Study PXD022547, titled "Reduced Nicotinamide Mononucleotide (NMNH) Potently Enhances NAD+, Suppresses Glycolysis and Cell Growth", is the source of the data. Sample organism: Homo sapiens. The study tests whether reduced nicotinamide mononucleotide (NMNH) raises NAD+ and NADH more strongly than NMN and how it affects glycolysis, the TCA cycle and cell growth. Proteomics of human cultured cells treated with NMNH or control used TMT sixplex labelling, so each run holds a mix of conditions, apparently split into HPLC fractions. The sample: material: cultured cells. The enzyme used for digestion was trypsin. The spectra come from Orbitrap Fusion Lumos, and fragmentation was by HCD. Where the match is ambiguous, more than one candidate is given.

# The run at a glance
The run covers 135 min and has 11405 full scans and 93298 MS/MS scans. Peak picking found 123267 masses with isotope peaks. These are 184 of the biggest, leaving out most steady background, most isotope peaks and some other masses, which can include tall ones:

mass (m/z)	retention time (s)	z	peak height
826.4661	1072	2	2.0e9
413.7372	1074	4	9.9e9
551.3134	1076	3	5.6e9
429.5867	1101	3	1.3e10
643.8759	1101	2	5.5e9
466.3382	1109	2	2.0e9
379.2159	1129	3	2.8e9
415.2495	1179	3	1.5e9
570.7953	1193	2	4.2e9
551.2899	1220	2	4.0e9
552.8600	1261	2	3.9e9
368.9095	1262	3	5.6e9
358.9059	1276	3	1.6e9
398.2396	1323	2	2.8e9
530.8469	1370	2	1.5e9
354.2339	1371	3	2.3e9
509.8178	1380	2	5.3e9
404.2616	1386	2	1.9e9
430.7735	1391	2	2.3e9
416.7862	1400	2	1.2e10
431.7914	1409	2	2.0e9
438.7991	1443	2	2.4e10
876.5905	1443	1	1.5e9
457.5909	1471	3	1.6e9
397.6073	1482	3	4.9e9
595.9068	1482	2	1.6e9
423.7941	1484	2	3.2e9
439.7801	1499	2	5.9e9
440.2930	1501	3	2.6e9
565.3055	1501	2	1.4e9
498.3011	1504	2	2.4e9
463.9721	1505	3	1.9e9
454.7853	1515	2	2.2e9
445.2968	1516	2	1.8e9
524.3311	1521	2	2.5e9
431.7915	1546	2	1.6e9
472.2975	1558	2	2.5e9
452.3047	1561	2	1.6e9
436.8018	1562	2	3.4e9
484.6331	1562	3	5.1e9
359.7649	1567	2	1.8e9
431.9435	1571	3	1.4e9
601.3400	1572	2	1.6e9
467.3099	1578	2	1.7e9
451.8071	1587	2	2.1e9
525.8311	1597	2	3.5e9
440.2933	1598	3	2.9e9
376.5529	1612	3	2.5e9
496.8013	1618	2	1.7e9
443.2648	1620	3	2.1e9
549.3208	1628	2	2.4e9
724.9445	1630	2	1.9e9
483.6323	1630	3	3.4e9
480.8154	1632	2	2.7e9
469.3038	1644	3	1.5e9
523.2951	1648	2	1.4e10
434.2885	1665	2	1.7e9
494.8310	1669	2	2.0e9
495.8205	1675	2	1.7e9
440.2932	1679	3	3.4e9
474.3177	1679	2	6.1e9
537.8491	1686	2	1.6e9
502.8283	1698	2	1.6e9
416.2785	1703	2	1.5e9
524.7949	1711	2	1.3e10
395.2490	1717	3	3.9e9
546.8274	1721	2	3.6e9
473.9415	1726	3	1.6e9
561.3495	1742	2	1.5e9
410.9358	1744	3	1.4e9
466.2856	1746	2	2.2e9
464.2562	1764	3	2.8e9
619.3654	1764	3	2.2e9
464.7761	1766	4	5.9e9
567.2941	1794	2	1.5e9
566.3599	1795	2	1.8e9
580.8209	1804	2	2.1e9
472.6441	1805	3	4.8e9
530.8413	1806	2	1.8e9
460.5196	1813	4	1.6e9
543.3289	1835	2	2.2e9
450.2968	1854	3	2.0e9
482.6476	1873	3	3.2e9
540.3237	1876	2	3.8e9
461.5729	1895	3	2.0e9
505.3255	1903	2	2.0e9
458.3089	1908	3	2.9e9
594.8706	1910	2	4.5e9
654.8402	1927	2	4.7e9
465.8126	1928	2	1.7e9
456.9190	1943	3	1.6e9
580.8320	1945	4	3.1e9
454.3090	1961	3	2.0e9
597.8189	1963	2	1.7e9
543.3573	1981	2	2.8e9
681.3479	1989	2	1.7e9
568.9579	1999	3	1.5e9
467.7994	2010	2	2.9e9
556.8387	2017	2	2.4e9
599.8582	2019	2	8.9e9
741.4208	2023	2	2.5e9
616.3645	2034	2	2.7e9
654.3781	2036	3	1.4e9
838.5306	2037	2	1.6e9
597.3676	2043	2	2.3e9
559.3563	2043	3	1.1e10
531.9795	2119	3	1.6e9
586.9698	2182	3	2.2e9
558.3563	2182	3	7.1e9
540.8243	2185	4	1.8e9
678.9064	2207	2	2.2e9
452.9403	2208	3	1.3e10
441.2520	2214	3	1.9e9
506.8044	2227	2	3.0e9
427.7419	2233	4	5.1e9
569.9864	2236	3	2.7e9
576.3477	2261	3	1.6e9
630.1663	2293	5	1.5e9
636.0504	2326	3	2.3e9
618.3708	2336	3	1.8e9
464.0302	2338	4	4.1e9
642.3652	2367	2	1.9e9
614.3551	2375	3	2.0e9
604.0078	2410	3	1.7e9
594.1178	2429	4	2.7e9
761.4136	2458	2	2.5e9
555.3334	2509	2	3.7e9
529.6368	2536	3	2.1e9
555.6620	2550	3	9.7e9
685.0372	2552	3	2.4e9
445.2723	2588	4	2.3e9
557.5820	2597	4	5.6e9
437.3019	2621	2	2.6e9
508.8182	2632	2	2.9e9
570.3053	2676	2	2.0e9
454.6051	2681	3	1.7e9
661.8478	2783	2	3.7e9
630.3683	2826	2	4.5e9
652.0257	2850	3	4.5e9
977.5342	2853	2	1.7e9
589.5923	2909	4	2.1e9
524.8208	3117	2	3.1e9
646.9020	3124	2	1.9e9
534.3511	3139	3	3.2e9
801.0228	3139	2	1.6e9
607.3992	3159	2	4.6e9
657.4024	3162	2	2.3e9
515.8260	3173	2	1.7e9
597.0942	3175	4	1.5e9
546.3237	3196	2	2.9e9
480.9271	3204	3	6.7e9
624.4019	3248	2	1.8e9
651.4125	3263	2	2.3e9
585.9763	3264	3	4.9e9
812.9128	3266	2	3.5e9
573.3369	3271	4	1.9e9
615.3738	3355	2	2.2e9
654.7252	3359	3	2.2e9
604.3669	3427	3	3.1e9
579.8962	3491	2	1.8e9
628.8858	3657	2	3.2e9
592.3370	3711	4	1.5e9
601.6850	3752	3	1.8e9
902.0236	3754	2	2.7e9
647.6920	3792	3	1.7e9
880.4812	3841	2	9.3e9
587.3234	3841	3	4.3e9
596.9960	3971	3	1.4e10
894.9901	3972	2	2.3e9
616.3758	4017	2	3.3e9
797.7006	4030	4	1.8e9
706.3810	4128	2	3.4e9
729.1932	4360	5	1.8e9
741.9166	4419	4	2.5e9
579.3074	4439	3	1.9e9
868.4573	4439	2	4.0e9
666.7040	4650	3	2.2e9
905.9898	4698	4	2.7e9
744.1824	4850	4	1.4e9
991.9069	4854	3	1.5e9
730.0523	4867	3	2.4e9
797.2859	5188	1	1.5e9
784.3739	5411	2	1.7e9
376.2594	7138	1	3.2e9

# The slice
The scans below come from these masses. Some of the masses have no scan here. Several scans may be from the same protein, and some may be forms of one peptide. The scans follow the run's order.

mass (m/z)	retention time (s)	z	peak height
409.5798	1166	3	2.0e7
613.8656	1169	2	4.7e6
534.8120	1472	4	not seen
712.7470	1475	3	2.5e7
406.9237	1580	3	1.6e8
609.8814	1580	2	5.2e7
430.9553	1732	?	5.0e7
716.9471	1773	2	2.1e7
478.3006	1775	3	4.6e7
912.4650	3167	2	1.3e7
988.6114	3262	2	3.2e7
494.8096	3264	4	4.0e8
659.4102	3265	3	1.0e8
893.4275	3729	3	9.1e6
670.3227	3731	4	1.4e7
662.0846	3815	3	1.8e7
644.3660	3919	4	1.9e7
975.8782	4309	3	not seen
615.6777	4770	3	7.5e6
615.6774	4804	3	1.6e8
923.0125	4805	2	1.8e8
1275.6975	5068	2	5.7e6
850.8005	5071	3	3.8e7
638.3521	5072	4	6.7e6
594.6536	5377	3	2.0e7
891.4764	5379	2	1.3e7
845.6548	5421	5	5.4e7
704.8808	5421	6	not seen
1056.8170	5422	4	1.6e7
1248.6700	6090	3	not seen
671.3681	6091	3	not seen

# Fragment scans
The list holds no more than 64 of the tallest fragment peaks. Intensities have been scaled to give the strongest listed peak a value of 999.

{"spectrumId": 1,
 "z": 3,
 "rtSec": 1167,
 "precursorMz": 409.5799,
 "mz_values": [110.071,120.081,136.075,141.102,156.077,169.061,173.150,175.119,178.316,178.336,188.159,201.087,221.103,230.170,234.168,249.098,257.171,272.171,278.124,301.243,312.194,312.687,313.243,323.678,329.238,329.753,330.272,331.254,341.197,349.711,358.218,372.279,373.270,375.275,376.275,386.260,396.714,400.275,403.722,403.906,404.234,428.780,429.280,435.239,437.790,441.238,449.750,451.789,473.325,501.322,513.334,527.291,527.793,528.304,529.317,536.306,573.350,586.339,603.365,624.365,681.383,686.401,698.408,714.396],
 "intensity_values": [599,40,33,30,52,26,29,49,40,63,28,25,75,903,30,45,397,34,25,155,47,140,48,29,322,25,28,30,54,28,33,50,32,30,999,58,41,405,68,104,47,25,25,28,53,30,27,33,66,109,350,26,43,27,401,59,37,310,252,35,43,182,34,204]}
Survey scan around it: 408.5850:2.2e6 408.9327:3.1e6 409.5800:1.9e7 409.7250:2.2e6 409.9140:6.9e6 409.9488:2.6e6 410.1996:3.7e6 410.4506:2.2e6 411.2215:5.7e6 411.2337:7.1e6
Top hit: [TMT6plex]-VAEGQHK[TMT6plex] [99%]
From: Lon protease homolog 2, peroxisomal (LONP2, Q86WA8)
Ions assigned:
mz,ion
376.275,y1
513.334,y2
257.171,y2(2+)
698.408,y4
349.711,y4(2+)
449.750,y6(2+)
329.238,b1
400.275,b2
529.317,b3
586.339,b4
714.396,b5
624.365,y3-NH3
312.687,y3-NH3(2+)
681.383,y4-NH3
341.197,y4-NH3(2+)
441.238,y6-NH3(2+)
301.243,a1
372.279,a2
501.322,a3
686.401,a5
403.906,precursor-NH3(3+)
201.087,int AE
110.071,Imm-H
230.170,whole tag

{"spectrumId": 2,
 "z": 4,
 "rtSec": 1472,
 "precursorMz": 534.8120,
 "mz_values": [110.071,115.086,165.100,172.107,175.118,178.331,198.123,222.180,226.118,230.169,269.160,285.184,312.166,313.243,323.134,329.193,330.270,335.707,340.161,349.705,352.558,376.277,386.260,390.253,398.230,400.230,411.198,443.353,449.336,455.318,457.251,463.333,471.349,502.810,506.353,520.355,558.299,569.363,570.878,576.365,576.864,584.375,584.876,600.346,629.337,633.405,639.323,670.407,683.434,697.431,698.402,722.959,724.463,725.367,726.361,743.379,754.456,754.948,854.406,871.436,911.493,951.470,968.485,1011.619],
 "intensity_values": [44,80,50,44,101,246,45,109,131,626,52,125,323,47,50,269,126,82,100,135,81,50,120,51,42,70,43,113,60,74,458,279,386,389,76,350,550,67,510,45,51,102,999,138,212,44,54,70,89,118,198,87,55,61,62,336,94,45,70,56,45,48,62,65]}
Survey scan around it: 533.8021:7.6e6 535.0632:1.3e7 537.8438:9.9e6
Top hit: K[TMT6plex]LPK[TMT6plex]NEPQNATGAPGR [90%]; else [TMT6plex]-KLPK[TMT6plex]NEPQNATGAPGR [5%]
From: Ras-related protein Rab-5C (RAB5C, P51148)
Ions assigned (top candidate):
mz,ion
175.118,y1
329.193,y3
165.100,y3(2+)
400.230,y4
457.251,y5
558.299,y6
629.337,y7
743.379,y8
871.436,y9
968.485,y10
471.349,b2
463.333,b4(2+)
520.355,b5(2+)
584.876,b6(2+)
390.253,b6(3+)
633.405,b7(2+)
697.431,b8(2+)
754.456,b9(2+)
312.166,y3-NH3
725.367,y8-H2O
854.406,y9-NH3
951.470,y10-NH3
576.365,b6-NH3(2+)
330.270,a1
443.353,a2
198.123,int PQ-CO
226.118,int PQ
340.161,int PQN
411.198,int PQNA
455.318,int PK[TMT6plex]
569.363,int PK[TMT6plex]N
698.402,int PK[TMT6plex]NE
230.169,whole tag
576.864,b6-NH3(2+) M+1

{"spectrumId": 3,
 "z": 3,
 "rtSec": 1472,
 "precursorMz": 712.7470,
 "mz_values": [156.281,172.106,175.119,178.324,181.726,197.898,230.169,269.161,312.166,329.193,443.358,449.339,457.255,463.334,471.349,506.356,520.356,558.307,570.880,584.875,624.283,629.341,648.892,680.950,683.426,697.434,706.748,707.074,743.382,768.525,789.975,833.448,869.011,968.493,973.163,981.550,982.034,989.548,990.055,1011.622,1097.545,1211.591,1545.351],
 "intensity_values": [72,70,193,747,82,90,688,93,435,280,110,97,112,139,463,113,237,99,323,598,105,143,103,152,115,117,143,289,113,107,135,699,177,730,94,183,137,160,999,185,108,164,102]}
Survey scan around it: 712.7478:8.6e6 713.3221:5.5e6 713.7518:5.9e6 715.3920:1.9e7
The same neutral mass as scan 2, at another charge and at about the same time. A modification may sit on another residue here, which would move the fragments between the two sites. The peaks in common include that scan's b8(2+), y1, y3, y5, y6, y7, y8 and y10.
Top hit: [TMT6plex]-KLPK[TMT6plex]NEPQNATGAPGR [60%]; else K[TMT6plex]LPK[TMT6plex]NEPQNATGAPGR [40%]
From: Ras-related protein Rab-5C (RAB5C, P51148)
Ions assigned (top candidate):
mz,ion
175.119,y1
329.193,y3
457.255,y5
558.307,y6
629.341,y7
743.382,y8
968.493,y10
1097.545,y11
1211.591,y12
833.448,y14(2+)
471.349,b2
463.334,b4(2+)
520.356,b5(2+)
584.875,b6(2+)
697.434,b8(2+)
789.975,b10(2+)
869.011,b12(2+)
312.166,y3-NH3
443.358,a2
706.748,precursor-H2O(3+)
707.074,precursor-NH3(3+)
230.169,whole tag

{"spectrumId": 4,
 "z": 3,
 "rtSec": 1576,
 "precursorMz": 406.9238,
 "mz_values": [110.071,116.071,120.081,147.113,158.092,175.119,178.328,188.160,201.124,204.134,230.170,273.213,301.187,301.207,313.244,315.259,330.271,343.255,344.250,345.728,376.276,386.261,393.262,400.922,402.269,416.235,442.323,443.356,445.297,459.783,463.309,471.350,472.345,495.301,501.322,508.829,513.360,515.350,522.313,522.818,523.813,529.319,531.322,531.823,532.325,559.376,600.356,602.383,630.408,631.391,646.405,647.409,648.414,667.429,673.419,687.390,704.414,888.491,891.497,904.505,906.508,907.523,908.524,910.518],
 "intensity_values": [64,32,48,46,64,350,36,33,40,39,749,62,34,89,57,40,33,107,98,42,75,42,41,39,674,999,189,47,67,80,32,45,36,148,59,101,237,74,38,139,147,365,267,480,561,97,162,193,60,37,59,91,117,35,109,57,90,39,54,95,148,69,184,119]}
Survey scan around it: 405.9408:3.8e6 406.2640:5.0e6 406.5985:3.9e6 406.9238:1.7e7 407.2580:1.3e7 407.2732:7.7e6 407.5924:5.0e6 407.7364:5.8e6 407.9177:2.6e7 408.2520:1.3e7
Top hit: [TMT6plex]-ADLASK[TMT6plex]R [99%]
From: Ras-related protein Rab-5C (RAB5C, P51148)
Ions assigned:
mz,ion
175.119,y1
345.728,y4(2+)
402.269,y5(2+)
459.783,y6(2+)
301.207,b1
416.235,b2
529.319,b3
600.356,b4
687.390,b5
158.092,y1-NH3
515.350,y2-NH3
602.383,y3-NH3
673.419,y4-NH3
393.262,y5-H2O(2+)
273.213,a1
501.322,a3
400.922,precursor-H2O(3+)
445.297,int SK[TMT6plex]
230.170,whole tag

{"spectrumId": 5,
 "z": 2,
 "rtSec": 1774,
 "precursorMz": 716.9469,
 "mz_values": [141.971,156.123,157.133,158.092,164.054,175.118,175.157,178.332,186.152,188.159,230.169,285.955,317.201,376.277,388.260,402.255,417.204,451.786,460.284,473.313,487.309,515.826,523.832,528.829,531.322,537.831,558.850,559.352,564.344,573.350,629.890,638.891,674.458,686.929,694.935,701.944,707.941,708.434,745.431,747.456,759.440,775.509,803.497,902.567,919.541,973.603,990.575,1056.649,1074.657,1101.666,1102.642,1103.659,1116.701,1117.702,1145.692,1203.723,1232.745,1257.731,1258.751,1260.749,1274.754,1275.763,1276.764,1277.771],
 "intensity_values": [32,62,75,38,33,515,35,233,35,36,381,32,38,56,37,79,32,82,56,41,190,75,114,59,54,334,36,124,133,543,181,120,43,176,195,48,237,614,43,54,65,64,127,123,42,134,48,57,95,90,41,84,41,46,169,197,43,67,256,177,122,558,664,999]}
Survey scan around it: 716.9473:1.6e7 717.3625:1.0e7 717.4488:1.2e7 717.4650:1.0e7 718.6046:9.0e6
Top hit: [TMT6plex]-SK[TMT6plex]EVATAIR [99%]
From: Small ribosomal subunit protein uS5 (RPS2, P15880)
Ions assigned:
mz,ion
175.118,y1
460.284,y4
531.322,y5
759.440,y7
1116.701,y8
558.850,y8(2+)
317.201,b1
674.458,b2
803.497,b3
902.567,b4
451.786,b4(2+)
973.603,b5
487.309,b5(2+)
1074.657,b6
537.831,b6(2+)
1145.692,b7
573.350,b7(2+)
629.890,b8(2+)
158.092,y1-NH3
1056.649,b6-H2O
528.829,b6-H2O(2+)
564.344,b7-H2O(2+)
775.509,a3
707.941,precursor-H2O(2+)
708.434,precursor-NH3(2+)
230.169,whole tag
1117.702,y8 M+1

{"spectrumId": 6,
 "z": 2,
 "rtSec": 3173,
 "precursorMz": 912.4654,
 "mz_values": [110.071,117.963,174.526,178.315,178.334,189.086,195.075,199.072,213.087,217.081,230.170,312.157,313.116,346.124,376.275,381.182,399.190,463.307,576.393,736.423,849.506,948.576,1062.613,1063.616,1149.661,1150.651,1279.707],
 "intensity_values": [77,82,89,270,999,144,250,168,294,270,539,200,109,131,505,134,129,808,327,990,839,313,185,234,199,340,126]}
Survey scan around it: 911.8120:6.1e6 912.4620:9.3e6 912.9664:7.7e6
Top hit: no peptide assigned

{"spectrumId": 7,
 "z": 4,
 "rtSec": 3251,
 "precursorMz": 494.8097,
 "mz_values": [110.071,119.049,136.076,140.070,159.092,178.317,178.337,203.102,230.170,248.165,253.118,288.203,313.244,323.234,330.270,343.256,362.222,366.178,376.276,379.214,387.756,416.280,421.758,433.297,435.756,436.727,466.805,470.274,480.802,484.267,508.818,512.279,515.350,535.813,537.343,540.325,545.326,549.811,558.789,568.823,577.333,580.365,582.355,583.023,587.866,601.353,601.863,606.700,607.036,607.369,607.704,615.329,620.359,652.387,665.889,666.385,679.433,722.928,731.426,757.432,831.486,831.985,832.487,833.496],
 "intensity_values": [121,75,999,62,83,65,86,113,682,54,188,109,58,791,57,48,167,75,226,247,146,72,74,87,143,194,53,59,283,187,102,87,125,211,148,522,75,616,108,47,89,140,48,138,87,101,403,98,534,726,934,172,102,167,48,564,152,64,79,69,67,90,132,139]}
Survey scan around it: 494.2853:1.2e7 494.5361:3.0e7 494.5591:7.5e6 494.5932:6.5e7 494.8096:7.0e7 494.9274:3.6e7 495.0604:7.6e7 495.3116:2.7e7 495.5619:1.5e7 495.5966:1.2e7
Top hit: [TMT6plex]-LMK[TMT6plex]ELEEIRK[TMT6plex] [99%]
From: Ubiquitin-conjugating enzyme E2 L3 (UBE2L3, P68036) (or a close relative)
Ions assigned:
mz,ion
376.276,y1
323.234,y3(2+)
387.756,y4(2+)
508.818,y6(2+)
545.326,y9(3+)
343.256,b1
416.280,b3(2+)
480.802,b4(2+)
537.343,b5(2+)
601.863,b6(2+)
666.385,b7(2+)
722.928,b8(2+)
515.350,y2-NH3
230.170,whole tag

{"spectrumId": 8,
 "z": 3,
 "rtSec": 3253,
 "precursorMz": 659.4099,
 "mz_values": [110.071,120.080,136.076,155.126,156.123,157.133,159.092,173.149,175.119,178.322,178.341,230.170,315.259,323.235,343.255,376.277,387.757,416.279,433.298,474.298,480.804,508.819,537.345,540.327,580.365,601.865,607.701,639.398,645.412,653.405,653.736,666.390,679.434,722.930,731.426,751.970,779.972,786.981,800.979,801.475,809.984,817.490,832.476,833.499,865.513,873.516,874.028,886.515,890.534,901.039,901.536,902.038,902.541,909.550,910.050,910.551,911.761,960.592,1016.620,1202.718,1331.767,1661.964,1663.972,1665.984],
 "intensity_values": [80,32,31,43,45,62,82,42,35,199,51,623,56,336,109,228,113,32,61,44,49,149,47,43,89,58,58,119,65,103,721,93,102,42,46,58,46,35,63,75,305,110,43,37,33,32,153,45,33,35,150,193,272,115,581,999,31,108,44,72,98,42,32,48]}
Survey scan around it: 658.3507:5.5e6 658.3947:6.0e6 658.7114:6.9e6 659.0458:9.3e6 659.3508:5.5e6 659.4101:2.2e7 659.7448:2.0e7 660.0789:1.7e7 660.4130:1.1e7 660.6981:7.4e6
The same neutral mass as scan 7, in a different charge state and at about the same time. Recurring here: scan 7's b5(2+), b6(2+), b7(2+), b8(2+), y1, y3(2+), y4(2+) and y6(2+).
Top hit: [TMT6plex]-LMK[TMT6plex]ELEEIRK[TMT6plex] [99%]
From: Ubiquitin-conjugating enzyme E2 L3 (UBE2L3, P68036) (or a close relative)
Ions assigned:
mz,ion
376.277,y1
323.235,y3(2+)
387.757,y4(2+)
508.819,y6(2+)
751.970,y8(2+)
817.490,y9(2+)
343.255,b1
474.298,b2
416.279,b3(2+)
960.592,b4
480.804,b4(2+)
537.345,b5(2+)
1202.718,b6
601.865,b6(2+)
1331.767,b7
666.390,b7(2+)
722.930,b8(2+)
800.979,b9(2+)
886.515,y5-NH3
315.259,a1
653.405,precursor-H2O(3+)
653.736,precursor-NH3(3+)
230.170,whole tag
801.475,b9(2+) M+1

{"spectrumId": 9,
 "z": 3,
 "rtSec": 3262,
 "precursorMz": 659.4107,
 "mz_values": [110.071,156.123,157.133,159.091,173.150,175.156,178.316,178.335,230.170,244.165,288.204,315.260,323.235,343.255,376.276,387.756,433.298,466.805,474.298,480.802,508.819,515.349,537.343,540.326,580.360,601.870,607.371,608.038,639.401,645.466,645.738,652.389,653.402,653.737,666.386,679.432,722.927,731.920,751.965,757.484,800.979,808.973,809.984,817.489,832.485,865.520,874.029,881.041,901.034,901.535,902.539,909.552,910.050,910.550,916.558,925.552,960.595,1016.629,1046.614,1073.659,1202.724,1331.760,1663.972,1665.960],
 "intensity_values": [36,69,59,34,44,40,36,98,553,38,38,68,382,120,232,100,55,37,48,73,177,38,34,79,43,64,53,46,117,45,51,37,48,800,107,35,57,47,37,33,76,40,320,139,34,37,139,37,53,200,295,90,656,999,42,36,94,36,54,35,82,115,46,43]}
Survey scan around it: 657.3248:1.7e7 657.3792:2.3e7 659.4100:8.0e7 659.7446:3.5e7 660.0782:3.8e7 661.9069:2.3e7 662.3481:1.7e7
The same neutral mass as scan 7, in a different charge state and at about the same time. Shared peaks include that scan's b5(2+), b6(2+), b7(2+), b8(2+), y1, y3(2+), y4(2+) and y6(2+).
Top hit: [TMT6plex]-LMK[TMT6plex]ELEEIRK[TMT6plex] [99%]
From: Ubiquitin-conjugating enzyme E2 L3 (UBE2L3, P68036) (or a close relative)
Ions assigned:
mz,ion
376.276,y1
645.466,y3
323.235,y3(2+)
387.756,y4(2+)
1016.629,y6
508.819,y6(2+)
751.965,y8(2+)
817.489,y9(2+)
343.255,b1
474.298,b2
960.595,b4
480.802,b4(2+)
537.343,b5(2+)
1202.724,b6
601.870,b6(2+)
1331.760,b7
666.386,b7(2+)
722.927,b8(2+)
800.979,b9(2+)
515.349,y2-NH3
757.484,y4-NH3
808.973,y9-NH3(2+)
315.260,a1
653.402,precursor-H2O(3+)
653.737,precursor-NH3(3+)
230.170,whole tag

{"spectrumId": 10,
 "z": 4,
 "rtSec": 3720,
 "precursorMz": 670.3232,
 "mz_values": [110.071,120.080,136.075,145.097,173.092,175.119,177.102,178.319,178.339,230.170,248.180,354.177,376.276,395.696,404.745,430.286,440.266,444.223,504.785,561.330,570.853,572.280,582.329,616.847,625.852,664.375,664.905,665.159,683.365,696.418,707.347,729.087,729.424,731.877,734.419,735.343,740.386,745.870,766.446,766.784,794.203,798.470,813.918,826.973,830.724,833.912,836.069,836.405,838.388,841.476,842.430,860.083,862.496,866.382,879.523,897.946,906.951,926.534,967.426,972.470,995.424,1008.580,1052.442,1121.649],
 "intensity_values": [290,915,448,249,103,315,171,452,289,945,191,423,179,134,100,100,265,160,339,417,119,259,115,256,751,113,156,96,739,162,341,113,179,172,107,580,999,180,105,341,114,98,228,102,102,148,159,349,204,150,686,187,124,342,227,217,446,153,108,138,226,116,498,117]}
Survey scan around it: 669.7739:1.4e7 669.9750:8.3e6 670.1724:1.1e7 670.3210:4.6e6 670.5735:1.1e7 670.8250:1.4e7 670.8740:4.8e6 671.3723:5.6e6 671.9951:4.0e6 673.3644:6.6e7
Top hit: TADRQYMEGFNDELEAFK[TMT6plex]ER [99%]
From: Hsp90 co-chaperone Cdc37 (CDC37, Q16543)
Ions assigned:
mz,ion
175.119,y1
404.745,y4(2+)
879.523,y5
440.266,y5(2+)
504.785,y6(2+)
1121.649,y7
561.330,y7(2+)
625.852,y8(2+)
683.365,y9(2+)
740.386,y10(2+)
813.918,y11(2+)
842.430,y12(2+)
906.951,y13(2+)
972.470,y14(2+)
836.069,y18(3+)
173.092,b2
444.223,b4
572.280,b5
735.343,b6
866.382,b7
995.424,b8
1052.442,b9
862.496,y5-NH3
616.847,y8-H2O(2+)
731.877,y10-NH3(2+)
833.912,y12-NH3(2+)
897.946,y13-H2O(2+)
145.097,a2
707.347,a6
838.388,a7
967.426,a8
120.080,Imm-F
136.075,Imm-Y
230.170,whole tag
836.405,y18(3+) M+1

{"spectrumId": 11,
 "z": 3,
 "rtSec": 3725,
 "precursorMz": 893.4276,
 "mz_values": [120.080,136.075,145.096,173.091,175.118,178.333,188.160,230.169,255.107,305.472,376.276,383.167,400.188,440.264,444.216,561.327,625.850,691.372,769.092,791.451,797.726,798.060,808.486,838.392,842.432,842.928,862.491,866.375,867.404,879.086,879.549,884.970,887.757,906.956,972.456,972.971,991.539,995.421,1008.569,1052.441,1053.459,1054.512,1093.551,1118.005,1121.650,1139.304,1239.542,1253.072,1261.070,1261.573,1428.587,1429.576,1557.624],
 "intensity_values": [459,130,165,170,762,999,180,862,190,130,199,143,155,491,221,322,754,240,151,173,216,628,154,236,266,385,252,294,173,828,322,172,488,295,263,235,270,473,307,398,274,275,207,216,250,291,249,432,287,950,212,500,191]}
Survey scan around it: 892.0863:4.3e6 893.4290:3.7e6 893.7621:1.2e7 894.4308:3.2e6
The same neutral mass as scan 10, at another charge and at about the same time. Recurring here: scan 10's y1, y5(2+), y7, y7(2+), y8(2+), y12(2+), y13(2+) and y14(2+).
Top hit: TADRQYMEGFNDELEAFK[TMT6plex]ER [99%]
From: Hsp90 co-chaperone Cdc37 (CDC37, Q16543)
Ions assigned:
mz,ion
175.118,y1
808.486,y4
440.264,y5(2+)
1008.569,y6
1121.650,y7
561.327,y7(2+)
625.850,y8(2+)
842.432,y12(2+)
906.956,y13(2+)
972.456,y14(2+)
797.726,y17(3+)
173.091,b2
444.216,b4
866.375,b7
995.421,b8
1052.441,b9
1428.587,b12
1557.624,b13
791.451,y4-NH3
862.491,y5-NH3
991.539,y6-NH3
145.096,a2
887.757,precursor-NH3(3+)
120.080,Imm-F
136.075,Imm-Y
230.169,whole tag
842.928,y12(2+) M+1

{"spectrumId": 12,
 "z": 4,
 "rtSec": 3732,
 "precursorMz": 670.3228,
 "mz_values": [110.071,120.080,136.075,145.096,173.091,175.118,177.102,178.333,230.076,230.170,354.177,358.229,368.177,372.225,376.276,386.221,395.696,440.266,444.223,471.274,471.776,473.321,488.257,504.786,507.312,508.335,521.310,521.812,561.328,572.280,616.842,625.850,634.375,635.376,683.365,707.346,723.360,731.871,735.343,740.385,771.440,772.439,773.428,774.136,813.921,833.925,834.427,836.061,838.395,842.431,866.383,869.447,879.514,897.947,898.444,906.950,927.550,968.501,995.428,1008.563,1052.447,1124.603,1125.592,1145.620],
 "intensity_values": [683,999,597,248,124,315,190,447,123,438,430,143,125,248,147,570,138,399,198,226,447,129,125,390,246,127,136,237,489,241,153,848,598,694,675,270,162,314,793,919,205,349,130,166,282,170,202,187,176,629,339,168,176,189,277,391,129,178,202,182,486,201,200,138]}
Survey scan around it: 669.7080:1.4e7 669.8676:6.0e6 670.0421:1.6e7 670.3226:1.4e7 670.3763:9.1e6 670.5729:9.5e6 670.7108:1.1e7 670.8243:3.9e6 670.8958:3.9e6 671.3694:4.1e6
Same neutral mass as scan 11, in a different charge state and at about the same time. The peaks in common include scan 11's b9, y1, y5(2+), y6, y7(2+), y8(2+), y12(2+) and y13(2+).
Top hit: TADRQYMEGFNDELEAFK[TMT6plex]ER [99%]
From: Hsp90 co-chaperone Cdc37 (CDC37, Q16543)
Ions assigned:
mz,ion
175.118,y1
879.514,y5
440.266,y5(2+)
1008.563,y6
504.786,y6(2+)
561.328,y7(2+)
625.850,y8(2+)
683.365,y9(2+)
740.385,y10(2+)
813.921,y11(2+)
842.431,y12(2+)
906.950,y13(2+)
836.061,y18(3+)
173.091,b2
444.223,b4
572.280,b5
735.343,b6
368.177,b6(2+)
866.383,b7
995.428,b8
1052.447,b9
616.842,y8-H2O(2+)
731.871,y10-NH3(2+)
833.925,y12-NH3(2+)
897.947,y13-H2O(2+)
898.444,y13-NH3(2+)
145.096,a2
707.346,a6
230.076,int ND
634.375,int FK[TMT6plex]E
120.080,Imm-F
136.075,Imm-Y
230.170,whole tag
834.427,y12-NH3(2+) M+1

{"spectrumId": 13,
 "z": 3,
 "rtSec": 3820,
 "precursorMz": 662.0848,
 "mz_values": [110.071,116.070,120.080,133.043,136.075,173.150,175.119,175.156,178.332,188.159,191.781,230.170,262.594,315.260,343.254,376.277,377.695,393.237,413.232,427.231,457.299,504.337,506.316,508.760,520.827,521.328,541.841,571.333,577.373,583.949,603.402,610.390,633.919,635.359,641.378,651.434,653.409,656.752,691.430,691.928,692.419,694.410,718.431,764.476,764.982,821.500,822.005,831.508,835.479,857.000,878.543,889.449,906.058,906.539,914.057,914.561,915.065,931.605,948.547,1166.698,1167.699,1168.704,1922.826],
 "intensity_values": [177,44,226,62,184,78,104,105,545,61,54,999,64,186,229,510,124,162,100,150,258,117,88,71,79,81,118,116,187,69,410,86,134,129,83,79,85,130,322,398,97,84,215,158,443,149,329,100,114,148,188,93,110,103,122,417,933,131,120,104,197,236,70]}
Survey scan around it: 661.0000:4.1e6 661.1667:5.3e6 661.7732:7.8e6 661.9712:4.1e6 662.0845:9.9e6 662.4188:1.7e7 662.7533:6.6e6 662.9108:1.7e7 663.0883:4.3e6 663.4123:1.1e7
Top hit: [TMT6plex]-INPEK[TMT6plex]LIDVQK[TMT6plex] [99%]
From: Probable ATP-dependent RNA helicase DDX10 (DDX10, Q13206)
Ions assigned:
mz,ion
376.277,y1
504.337,y2
603.402,y3
718.431,y4
831.508,y5
651.434,y7(2+)
764.476,y9(2+)
821.500,y10(2+)
343.254,b1
457.299,b2
520.827,b5(2+)
577.373,b6(2+)
633.919,b7(2+)
691.430,b8(2+)
315.260,a1
230.170,whole tag
521.328,b5(2+) M+1
691.928,b8(2+) M+1

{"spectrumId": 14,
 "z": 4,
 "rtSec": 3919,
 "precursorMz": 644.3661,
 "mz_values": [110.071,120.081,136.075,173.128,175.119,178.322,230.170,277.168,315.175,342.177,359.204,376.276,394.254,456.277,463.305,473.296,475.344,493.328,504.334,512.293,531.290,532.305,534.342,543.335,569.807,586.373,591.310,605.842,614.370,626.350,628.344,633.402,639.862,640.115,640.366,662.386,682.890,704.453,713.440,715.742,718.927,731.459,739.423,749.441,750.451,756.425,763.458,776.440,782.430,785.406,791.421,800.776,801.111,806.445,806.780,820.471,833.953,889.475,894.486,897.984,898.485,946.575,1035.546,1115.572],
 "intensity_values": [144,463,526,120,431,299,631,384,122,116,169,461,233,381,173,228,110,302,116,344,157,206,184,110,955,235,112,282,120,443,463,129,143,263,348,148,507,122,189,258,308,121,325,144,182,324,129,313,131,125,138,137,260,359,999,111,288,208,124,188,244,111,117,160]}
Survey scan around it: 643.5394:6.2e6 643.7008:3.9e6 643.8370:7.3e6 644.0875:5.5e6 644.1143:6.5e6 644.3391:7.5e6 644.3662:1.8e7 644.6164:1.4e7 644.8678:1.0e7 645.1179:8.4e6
Top hit: [TMT6plex]-SRPPLQDDLLFFEK[TMT6plex]APSR [99%]
From: Mitochondrial fission regulator 1 (MTFR1, Q15390)
Ions assigned:
mz,ion
175.119,y1
359.204,y3
394.254,y5(2+)
532.305,y7(2+)
605.842,y8(2+)
662.386,y9(2+)
718.927,y10(2+)
776.440,y11(2+)
833.953,y12(2+)
897.984,y13(2+)
512.293,b7(2+)
569.807,b8(2+)
626.350,b9(2+)
682.890,b10(2+)
756.425,b11(2+)
894.486,b13(2+)
715.742,b14(3+)
739.423,b15(3+)
800.776,b17(3+)
342.177,y3-NH3
889.475,y13-NH3(2+)
456.277,b2-NH3
277.168,b3-NH3(2+)
639.862,precursor-H2O(4+)
640.115,precursor-NH3(4+)
120.081,Imm-F
230.170,whole tag
640.366,precursor-NH3(4+) M+1
801.111,b17(3+) M+1
898.485,y13(2+) M+1
Likely also present: [TMT6plex]-VDVAVNC[Carbamidomethyl]AGIAVASK[TMT6plex], 3+, precursor 644.70. Ions: y1 376.276, y2 463.305, y3 534.342, b3 543.335, b4 614.370, y5 704.453, b5 713.440, b9 1115.572

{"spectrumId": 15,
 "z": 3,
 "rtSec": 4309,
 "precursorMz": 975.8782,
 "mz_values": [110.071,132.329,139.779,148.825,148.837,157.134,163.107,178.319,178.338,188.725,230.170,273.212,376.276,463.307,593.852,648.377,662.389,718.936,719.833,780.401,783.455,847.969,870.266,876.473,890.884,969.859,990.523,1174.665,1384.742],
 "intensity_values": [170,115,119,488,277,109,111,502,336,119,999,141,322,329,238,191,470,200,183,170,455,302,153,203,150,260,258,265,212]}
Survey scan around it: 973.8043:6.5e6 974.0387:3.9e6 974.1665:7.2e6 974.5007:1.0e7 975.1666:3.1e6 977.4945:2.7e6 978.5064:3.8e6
Top hit: [TMT6plex]-LEEK[TMT6plex]VEHLEEGPMIEQLSK[TMT6plex] [99%]
From: Large ribosomal subunit protein mL42 (MRPL42, Q9Y6G3)
Ions assigned:
mz,ion
376.276,y1
463.307,y2
1174.665,y8
593.852,b6(2+)
662.389,b7(2+)
718.936,b8(2+)
783.455,b9(2+)
847.969,b10(2+)
876.473,b11(2+)
990.523,b13(2+)
969.859,precursor-H2O(3+)
110.071,Imm-H
230.170,whole tag

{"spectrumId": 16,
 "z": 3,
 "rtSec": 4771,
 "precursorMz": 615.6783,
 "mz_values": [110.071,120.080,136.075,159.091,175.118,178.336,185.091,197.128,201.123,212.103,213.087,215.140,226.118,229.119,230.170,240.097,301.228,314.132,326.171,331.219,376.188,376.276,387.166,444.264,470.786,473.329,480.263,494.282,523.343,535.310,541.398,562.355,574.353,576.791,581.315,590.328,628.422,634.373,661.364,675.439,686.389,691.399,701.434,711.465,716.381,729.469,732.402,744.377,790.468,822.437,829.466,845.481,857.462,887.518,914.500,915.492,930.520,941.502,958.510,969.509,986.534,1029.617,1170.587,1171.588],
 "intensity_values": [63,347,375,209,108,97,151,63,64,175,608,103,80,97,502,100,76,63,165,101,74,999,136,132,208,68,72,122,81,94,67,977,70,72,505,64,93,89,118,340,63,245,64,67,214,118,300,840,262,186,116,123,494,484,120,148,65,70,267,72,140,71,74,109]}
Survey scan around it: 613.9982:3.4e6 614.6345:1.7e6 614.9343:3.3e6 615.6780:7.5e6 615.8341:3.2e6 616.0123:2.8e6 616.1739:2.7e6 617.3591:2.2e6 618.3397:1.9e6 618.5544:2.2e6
Top hit: [TMT6plex]-TYSYLTPDLWK[TMT6plex] [99%]
From: Small ribosomal subunit protein uS5 (RPS2, P15880)
Ions assigned:
mz,ion
376.276,y1
562.355,y2
675.439,y3
790.468,y4
887.518,y5
444.264,y5(2+)
331.219,b1
494.282,b2
581.315,b3
744.377,b4
857.462,b5
958.510,b6
1170.587,b8
716.381,a4
829.466,a5
930.520,a6
185.091,int PD-CO
197.128,int LT-H2O
201.123,int DL-CO
213.087,int PD
215.140,int LT
229.119,int DL
314.132,int TPD
326.171,int PDL
136.075,Imm-Y
159.091,Imm-W
230.170,whole tag

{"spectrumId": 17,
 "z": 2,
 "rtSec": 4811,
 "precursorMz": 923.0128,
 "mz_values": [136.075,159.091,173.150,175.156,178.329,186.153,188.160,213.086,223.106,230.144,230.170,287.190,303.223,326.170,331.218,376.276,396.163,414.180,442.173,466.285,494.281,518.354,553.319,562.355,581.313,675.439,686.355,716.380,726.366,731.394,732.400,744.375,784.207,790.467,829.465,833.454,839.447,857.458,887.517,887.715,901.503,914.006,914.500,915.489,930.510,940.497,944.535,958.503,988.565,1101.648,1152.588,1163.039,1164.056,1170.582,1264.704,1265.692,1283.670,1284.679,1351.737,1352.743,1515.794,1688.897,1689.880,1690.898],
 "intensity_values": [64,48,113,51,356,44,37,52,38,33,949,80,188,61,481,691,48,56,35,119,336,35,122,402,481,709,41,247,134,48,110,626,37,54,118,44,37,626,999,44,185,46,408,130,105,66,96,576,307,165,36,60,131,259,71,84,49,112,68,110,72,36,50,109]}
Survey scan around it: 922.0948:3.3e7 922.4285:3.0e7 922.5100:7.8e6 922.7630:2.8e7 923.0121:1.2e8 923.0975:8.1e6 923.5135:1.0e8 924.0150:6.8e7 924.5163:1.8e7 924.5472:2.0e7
The same neutral mass as scan 16, in a different charge state. The peaks in common include scan 16's b5, b6, b8, y1, y2, y3, y4 and y5.
Top hit: [TMT6plex]-TYSYLTPDLWK[TMT6plex] [99%]
From: Small ribosomal subunit protein uS5 (RPS2, P15880)
Ions assigned:
mz,ion
376.276,y1
562.355,y2
675.439,y3
790.467,y4
887.517,y5
988.565,y6
1101.648,y7
1264.704,y8
1351.737,y9
331.218,b1
494.281,b2
581.313,b3
744.375,b4
857.458,b5
958.503,b6
1170.582,b8
1283.670,b9
726.366,b4-H2O
839.447,b5-H2O
940.497,b6-H2O
303.223,a1
466.285,a2
553.319,a3
716.380,a4
829.465,a5
930.510,a6
914.006,precursor-H2O(2+)
914.500,precursor-NH3(2+)
213.086,int PD
326.170,int PDL
136.075,Imm-Y
159.091,Imm-W
230.170,whole tag
1352.743,y9 M+1

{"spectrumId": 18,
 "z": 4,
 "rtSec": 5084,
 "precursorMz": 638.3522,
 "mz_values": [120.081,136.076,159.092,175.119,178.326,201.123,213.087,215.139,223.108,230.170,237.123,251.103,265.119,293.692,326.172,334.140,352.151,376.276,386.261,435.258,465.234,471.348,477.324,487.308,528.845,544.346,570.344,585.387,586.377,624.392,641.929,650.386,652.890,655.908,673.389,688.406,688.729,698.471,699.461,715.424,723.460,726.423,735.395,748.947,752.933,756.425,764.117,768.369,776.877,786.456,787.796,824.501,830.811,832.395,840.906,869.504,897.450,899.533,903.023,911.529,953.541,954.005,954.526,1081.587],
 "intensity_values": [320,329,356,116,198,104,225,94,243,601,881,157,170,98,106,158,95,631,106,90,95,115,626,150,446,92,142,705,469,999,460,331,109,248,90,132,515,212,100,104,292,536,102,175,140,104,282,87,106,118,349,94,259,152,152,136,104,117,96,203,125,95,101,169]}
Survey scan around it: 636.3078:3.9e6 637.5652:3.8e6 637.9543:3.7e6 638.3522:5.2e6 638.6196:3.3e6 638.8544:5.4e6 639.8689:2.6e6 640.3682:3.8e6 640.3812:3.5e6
Top hit: TYSYLTPDLWK[TMT6plex]ETVFTK[TMT6plex] [99%]
From: Small ribosomal subunit protein uS5 (RPS2, P15880)
Ions assigned:
mz,ion
376.276,y1
477.324,y2
624.392,y3
723.460,y4
824.501,y5
953.541,y6
655.908,y7(2+)
748.947,y8(2+)
911.529,y11(2+)
265.119,b2
352.151,b3
903.023,y11-NH3(2+)
334.140,b3-H2O
237.123,a2
326.172,int PDL
465.234,int SYLT
673.389,int WK[TMT6plex]E
869.504,int PDLWK[TMT6plex]
120.081,Imm-F
136.076,Imm-Y
159.092,Imm-W
230.170,whole tag

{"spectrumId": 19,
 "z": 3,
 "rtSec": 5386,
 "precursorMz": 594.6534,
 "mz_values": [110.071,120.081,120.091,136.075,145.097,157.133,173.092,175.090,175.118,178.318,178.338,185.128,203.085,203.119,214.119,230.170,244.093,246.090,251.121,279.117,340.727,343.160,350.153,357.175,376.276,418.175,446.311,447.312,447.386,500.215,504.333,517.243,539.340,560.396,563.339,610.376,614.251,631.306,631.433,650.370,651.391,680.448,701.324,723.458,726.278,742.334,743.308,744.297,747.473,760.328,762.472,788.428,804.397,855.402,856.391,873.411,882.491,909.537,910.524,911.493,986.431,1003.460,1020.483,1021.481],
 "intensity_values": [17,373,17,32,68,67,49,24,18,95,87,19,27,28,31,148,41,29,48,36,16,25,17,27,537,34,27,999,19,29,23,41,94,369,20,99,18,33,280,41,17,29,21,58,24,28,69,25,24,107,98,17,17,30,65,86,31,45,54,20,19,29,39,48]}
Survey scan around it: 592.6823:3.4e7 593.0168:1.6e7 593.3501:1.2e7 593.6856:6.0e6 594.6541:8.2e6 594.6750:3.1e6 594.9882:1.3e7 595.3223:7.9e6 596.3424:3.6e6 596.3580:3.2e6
Top hit: TAMNVNEIFMAIAK[TMT6plex] [99%]
From: Ras-related protein Rab-5C (RAB5C, P51148)
Ions assigned:
mz,ion
376.276,y1
447.312,y2
560.396,y3
631.433,y4
762.472,y5
909.537,y6
173.092,b2
418.175,b4
517.243,b5
760.328,b7
873.411,b8
1020.483,b9
500.215,b5-NH3
743.308,b7-NH3
855.402,b8-H2O
856.391,b8-NH3
1003.460,b9-NH3
145.097,a2
157.133,int AI-CO
175.090,int AM-CO
185.128,int AI
203.085,int AM
214.119,int NV
244.093,int NE
246.090,int MN
251.121,int FM-CO
279.117,int FM
343.160,int VNE
350.153,int FMA
357.175,int NEI
120.081,Imm-F
230.170,whole tag
1021.481,b9 M+1

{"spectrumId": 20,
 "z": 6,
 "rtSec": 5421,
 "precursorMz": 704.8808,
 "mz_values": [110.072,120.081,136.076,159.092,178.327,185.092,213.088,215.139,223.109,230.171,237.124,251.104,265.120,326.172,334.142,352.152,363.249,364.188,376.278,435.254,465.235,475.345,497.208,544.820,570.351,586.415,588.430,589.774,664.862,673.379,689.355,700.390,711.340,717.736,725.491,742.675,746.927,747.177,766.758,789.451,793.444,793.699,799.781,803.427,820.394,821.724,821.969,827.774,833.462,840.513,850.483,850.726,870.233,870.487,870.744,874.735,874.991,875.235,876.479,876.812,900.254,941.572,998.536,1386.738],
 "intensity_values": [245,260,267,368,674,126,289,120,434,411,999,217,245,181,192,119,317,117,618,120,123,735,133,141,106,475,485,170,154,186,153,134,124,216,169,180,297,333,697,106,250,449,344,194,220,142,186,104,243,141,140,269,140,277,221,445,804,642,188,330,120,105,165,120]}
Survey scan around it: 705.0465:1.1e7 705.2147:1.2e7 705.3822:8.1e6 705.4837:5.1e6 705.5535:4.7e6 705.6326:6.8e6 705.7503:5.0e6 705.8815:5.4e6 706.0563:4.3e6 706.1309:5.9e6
Relative to scan 18, this peptide measures about 1673.86 Da heavier. Recurring here: scan 18's b2, b3 and y1.
Top hit: TYSYLTPDLWK[TMT6plex]ETVFTK[TMT6plex]SPYQEFTDHLVK[TMT6plex] [99%]
From: Small ribosomal subunit protein uS5 (RPS2, P15880)
Ions assigned:
mz,ion
376.278,y1
475.345,y2
588.430,y3
725.491,y4
363.249,y4(2+)
840.513,y5
941.572,y6
544.820,y7(2+)
803.427,y11(2+)
717.736,y14(3+)
766.758,y15(3+)
799.781,y16(3+)
833.462,y17(3+)
876.479,y18(3+)
265.120,b2
352.152,b3
664.862,y9-NH3(2+)
334.142,b3-H2O
497.208,b4-H2O
711.340,b6-H2O
237.124,a2
185.092,int SP
213.088,int PD
215.139,int LT
223.109,int YS-CO
251.104,int YS
326.172,int PDL
364.188,int SYL
465.235,int SYLT
110.072,Imm-H
120.081,Imm-F
136.076,Imm-Y
159.092,Imm-W
230.171,whole tag
876.812,y18(3+) M+1

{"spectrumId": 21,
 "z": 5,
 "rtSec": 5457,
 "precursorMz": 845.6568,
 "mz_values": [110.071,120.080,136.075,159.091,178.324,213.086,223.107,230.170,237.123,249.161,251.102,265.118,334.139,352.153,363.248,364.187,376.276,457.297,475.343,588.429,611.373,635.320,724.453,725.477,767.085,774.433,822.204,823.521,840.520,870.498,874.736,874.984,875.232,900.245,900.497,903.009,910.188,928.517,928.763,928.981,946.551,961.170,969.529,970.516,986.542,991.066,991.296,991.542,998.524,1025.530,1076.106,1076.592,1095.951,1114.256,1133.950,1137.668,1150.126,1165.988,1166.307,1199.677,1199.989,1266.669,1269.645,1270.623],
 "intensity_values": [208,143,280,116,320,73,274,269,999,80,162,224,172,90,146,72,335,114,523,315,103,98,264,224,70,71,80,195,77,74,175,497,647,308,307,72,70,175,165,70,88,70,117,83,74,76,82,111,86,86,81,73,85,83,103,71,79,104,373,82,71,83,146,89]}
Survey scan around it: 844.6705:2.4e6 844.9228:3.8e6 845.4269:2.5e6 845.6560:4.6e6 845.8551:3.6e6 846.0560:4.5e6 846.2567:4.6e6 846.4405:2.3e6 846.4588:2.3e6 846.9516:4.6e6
The same neutral mass as scan 20, in a different charge state. The peaks in common include that scan's b2, b3, y1, y2, y3, y4, y4(2+) and y5.
Top hit: TYSYLTPDLWK[TMT6plex]ETVFTK[TMT6plex]SPYQEFTDHLVK[TMT6plex] [90%]
From: Small ribosomal subunit protein uS5 (RPS2, P15880)
Ions assigned:
mz,ion
376.276,y1
475.343,y2
588.429,y3
725.477,y4
363.248,y4(2+)
840.520,y5
1076.106,y14(2+)
1165.988,y23(3+)
1199.677,y24(3+)
265.118,b2
352.153,b3
1266.669,b17(2+)
334.139,b3-H2O
237.123,a2
364.187,int SYL
774.433,int WK[TMT6plex]ET
110.071,Imm-H
120.080,Imm-F
136.075,Imm-Y
159.091,Imm-W
230.170,whole tag

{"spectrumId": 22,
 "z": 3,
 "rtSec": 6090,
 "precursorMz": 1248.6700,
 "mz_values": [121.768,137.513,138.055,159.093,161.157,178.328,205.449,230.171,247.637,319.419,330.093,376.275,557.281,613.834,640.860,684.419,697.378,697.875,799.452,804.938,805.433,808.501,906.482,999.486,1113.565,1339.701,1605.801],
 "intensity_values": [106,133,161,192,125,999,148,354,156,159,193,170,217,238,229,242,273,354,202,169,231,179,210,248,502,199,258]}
Top hit: [TMT6plex]-NIQVDEANLLTWQGLIVPDNPPYDK[TMT6plex]GAFR at M+2 [60%]
From: Ubiquitin-conjugating enzyme E2 L3 (UBE2L3, P68036), if the peptide is right
Ions assigned:
mz,ion
697.378,y10(2+)
1605.801,y12
684.419,b4
799.452,b5
1113.565,b8
159.093,Imm-W
230.171,whole tag
697.875,y10(2+) M+1

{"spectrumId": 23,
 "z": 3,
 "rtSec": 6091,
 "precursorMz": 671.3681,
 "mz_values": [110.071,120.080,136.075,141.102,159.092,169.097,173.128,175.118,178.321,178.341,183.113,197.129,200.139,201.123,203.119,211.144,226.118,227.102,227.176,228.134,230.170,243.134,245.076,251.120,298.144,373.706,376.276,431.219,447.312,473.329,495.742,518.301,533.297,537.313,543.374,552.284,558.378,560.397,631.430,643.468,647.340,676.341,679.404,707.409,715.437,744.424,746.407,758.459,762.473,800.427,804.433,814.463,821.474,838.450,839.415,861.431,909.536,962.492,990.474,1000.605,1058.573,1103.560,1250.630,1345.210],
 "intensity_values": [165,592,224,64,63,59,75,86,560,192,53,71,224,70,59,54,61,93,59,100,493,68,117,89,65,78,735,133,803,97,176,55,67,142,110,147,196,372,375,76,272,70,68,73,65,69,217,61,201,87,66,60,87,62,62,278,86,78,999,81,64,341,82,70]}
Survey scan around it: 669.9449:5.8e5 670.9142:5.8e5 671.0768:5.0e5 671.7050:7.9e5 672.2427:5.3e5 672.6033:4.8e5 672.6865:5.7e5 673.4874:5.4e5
Relative to scan 19, this peptide measures about 230.14 Da heavier. The peaks in common include scan 19's y1, y2, y3, y4, y5 and y6. Shifted by that mass: that scan's b7 to 990.474, b8 to 1103.560, b9 to 1250.630.
Top hit: [TMT6plex]-TAMNVN[Deamidated]EIFMAIAK[TMT6plex] [99%]
From: Ras-related protein Rab-5C (RAB5C, P51148)
Ions assigned:
mz,ion
376.276,y1
447.312,y2
560.397,y3
631.430,y4
762.473,y5
909.536,y6
533.297,b3
647.340,b4
746.407,b5
861.431,b6
990.474,b7
1103.560,b8
1250.630,b9
543.374,y3-NH3
243.134,int EI
245.076,int N[Deamidated]E
120.080,Imm-F
230.170,whole tag

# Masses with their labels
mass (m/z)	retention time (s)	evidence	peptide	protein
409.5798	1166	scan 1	[TMT6plex]-VAEGQHK[TMT6plex]	LONP2
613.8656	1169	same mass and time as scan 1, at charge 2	[TMT6plex]-VAEGQHK[TMT6plex]	LONP2
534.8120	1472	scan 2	K[TMT6plex]LPK[TMT6plex]NEPQNATGAPGR (site uncertain)	RAB5C
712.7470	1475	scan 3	[TMT6plex]-KLPK[TMT6plex]NEPQNATGAPGR (site uncertain)	RAB5C
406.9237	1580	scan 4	[TMT6plex]-ADLASK[TMT6plex]R	RAB5C
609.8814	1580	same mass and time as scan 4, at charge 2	[TMT6plex]-ADLASK[TMT6plex]R	RAB5C
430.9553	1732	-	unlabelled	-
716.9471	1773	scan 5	[TMT6plex]-SK[TMT6plex]EVATAIR	RPS2
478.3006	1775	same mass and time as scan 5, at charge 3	[TMT6plex]-SK[TMT6plex]EVATAIR	RPS2
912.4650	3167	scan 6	unlabelled	-
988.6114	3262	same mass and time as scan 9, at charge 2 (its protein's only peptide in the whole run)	[TMT6plex]-LMK[TMT6plex]ELEEIRK[TMT6plex]	UBE2L3 (or a close relative) (rests on one peptide)
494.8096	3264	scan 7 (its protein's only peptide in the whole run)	[TMT6plex]-LMK[TMT6plex]ELEEIRK[TMT6plex]	UBE2L3 (or a close relative) (rests on one peptide)
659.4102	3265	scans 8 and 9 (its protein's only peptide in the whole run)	[TMT6plex]-LMK[TMT6plex]ELEEIRK[TMT6plex]	UBE2L3 (or a close relative) (rests on one peptide)
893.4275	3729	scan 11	TADRQYMEGFNDELEAFK[TMT6plex]ER	CDC37
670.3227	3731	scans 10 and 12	TADRQYMEGFNDELEAFK[TMT6plex]ER	CDC37
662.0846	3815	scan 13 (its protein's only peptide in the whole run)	[TMT6plex]-INPEK[TMT6plex]LIDVQK[TMT6plex]	DDX10 (rests on one peptide)
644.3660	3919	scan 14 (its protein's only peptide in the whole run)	[TMT6plex]-SRPPLQDDLLFFEK[TMT6plex]APSR	MTFR1 (rests on one peptide)
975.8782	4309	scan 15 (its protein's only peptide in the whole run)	[TMT6plex]-LEEK[TMT6plex]VEHLEEGPMIEQLSK[TMT6plex]	MRPL42 (rests on one peptide)
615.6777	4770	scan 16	[TMT6plex]-TYSYLTPDLWK[TMT6plex]	RPS2
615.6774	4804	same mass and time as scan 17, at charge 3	[TMT6plex]-TYSYLTPDLWK[TMT6plex]	RPS2
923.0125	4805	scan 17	[TMT6plex]-TYSYLTPDLWK[TMT6plex]	RPS2
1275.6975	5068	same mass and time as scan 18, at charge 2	TYSYLTPDLWK[TMT6plex]ETVFTK[TMT6plex]	RPS2
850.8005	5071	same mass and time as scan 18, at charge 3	TYSYLTPDLWK[TMT6plex]ETVFTK[TMT6plex]	RPS2
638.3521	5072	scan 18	TYSYLTPDLWK[TMT6plex]ETVFTK[TMT6plex]	RPS2
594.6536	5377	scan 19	TAMNVNEIFMAIAK[TMT6plex]	RAB5C
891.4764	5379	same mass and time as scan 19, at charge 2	TAMNVNEIFMAIAK[TMT6plex]	RAB5C
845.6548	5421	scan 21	TYSYLTPDLWK[TMT6plex]ETVFTK[TMT6plex]SPYQEFTDHLVK[TMT6plex]	RPS2
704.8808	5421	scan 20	TYSYLTPDLWK[TMT6plex]ETVFTK[TMT6plex]SPYQEFTDHLVK[TMT6plex]	RPS2
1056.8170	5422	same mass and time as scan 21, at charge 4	TYSYLTPDLWK[TMT6plex]ETVFTK[TMT6plex]SPYQEFTDHLVK[TMT6plex]	RPS2
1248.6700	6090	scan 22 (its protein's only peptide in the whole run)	[TMT6plex]-NIQVDEANLLTWQGLIVPDNPPYDK[TMT6plex]GAFR at M+2 (uncertain)	UBE2L3, if the peptide is right (rests on one peptide)
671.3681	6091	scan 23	[TMT6plex]-TAMNVN[Deamidated]EIFMAIAK[TMT6plex]	RAB5C

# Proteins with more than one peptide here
- Scans 2, 3, 4, 19 and 23: 3 peptides of Ras-related protein Rab-5C (RAB5C, P51148). These scans cover residues 136-142 and 167-196 of its 216 residues.
- Scans 5, 16, 17, 18, 20 and 21: 4 peptides of Small ribosomal subunit protein uS5 (RPS2, P15880). These scans cover residues 144-152 and 247-275 of its 293 residues.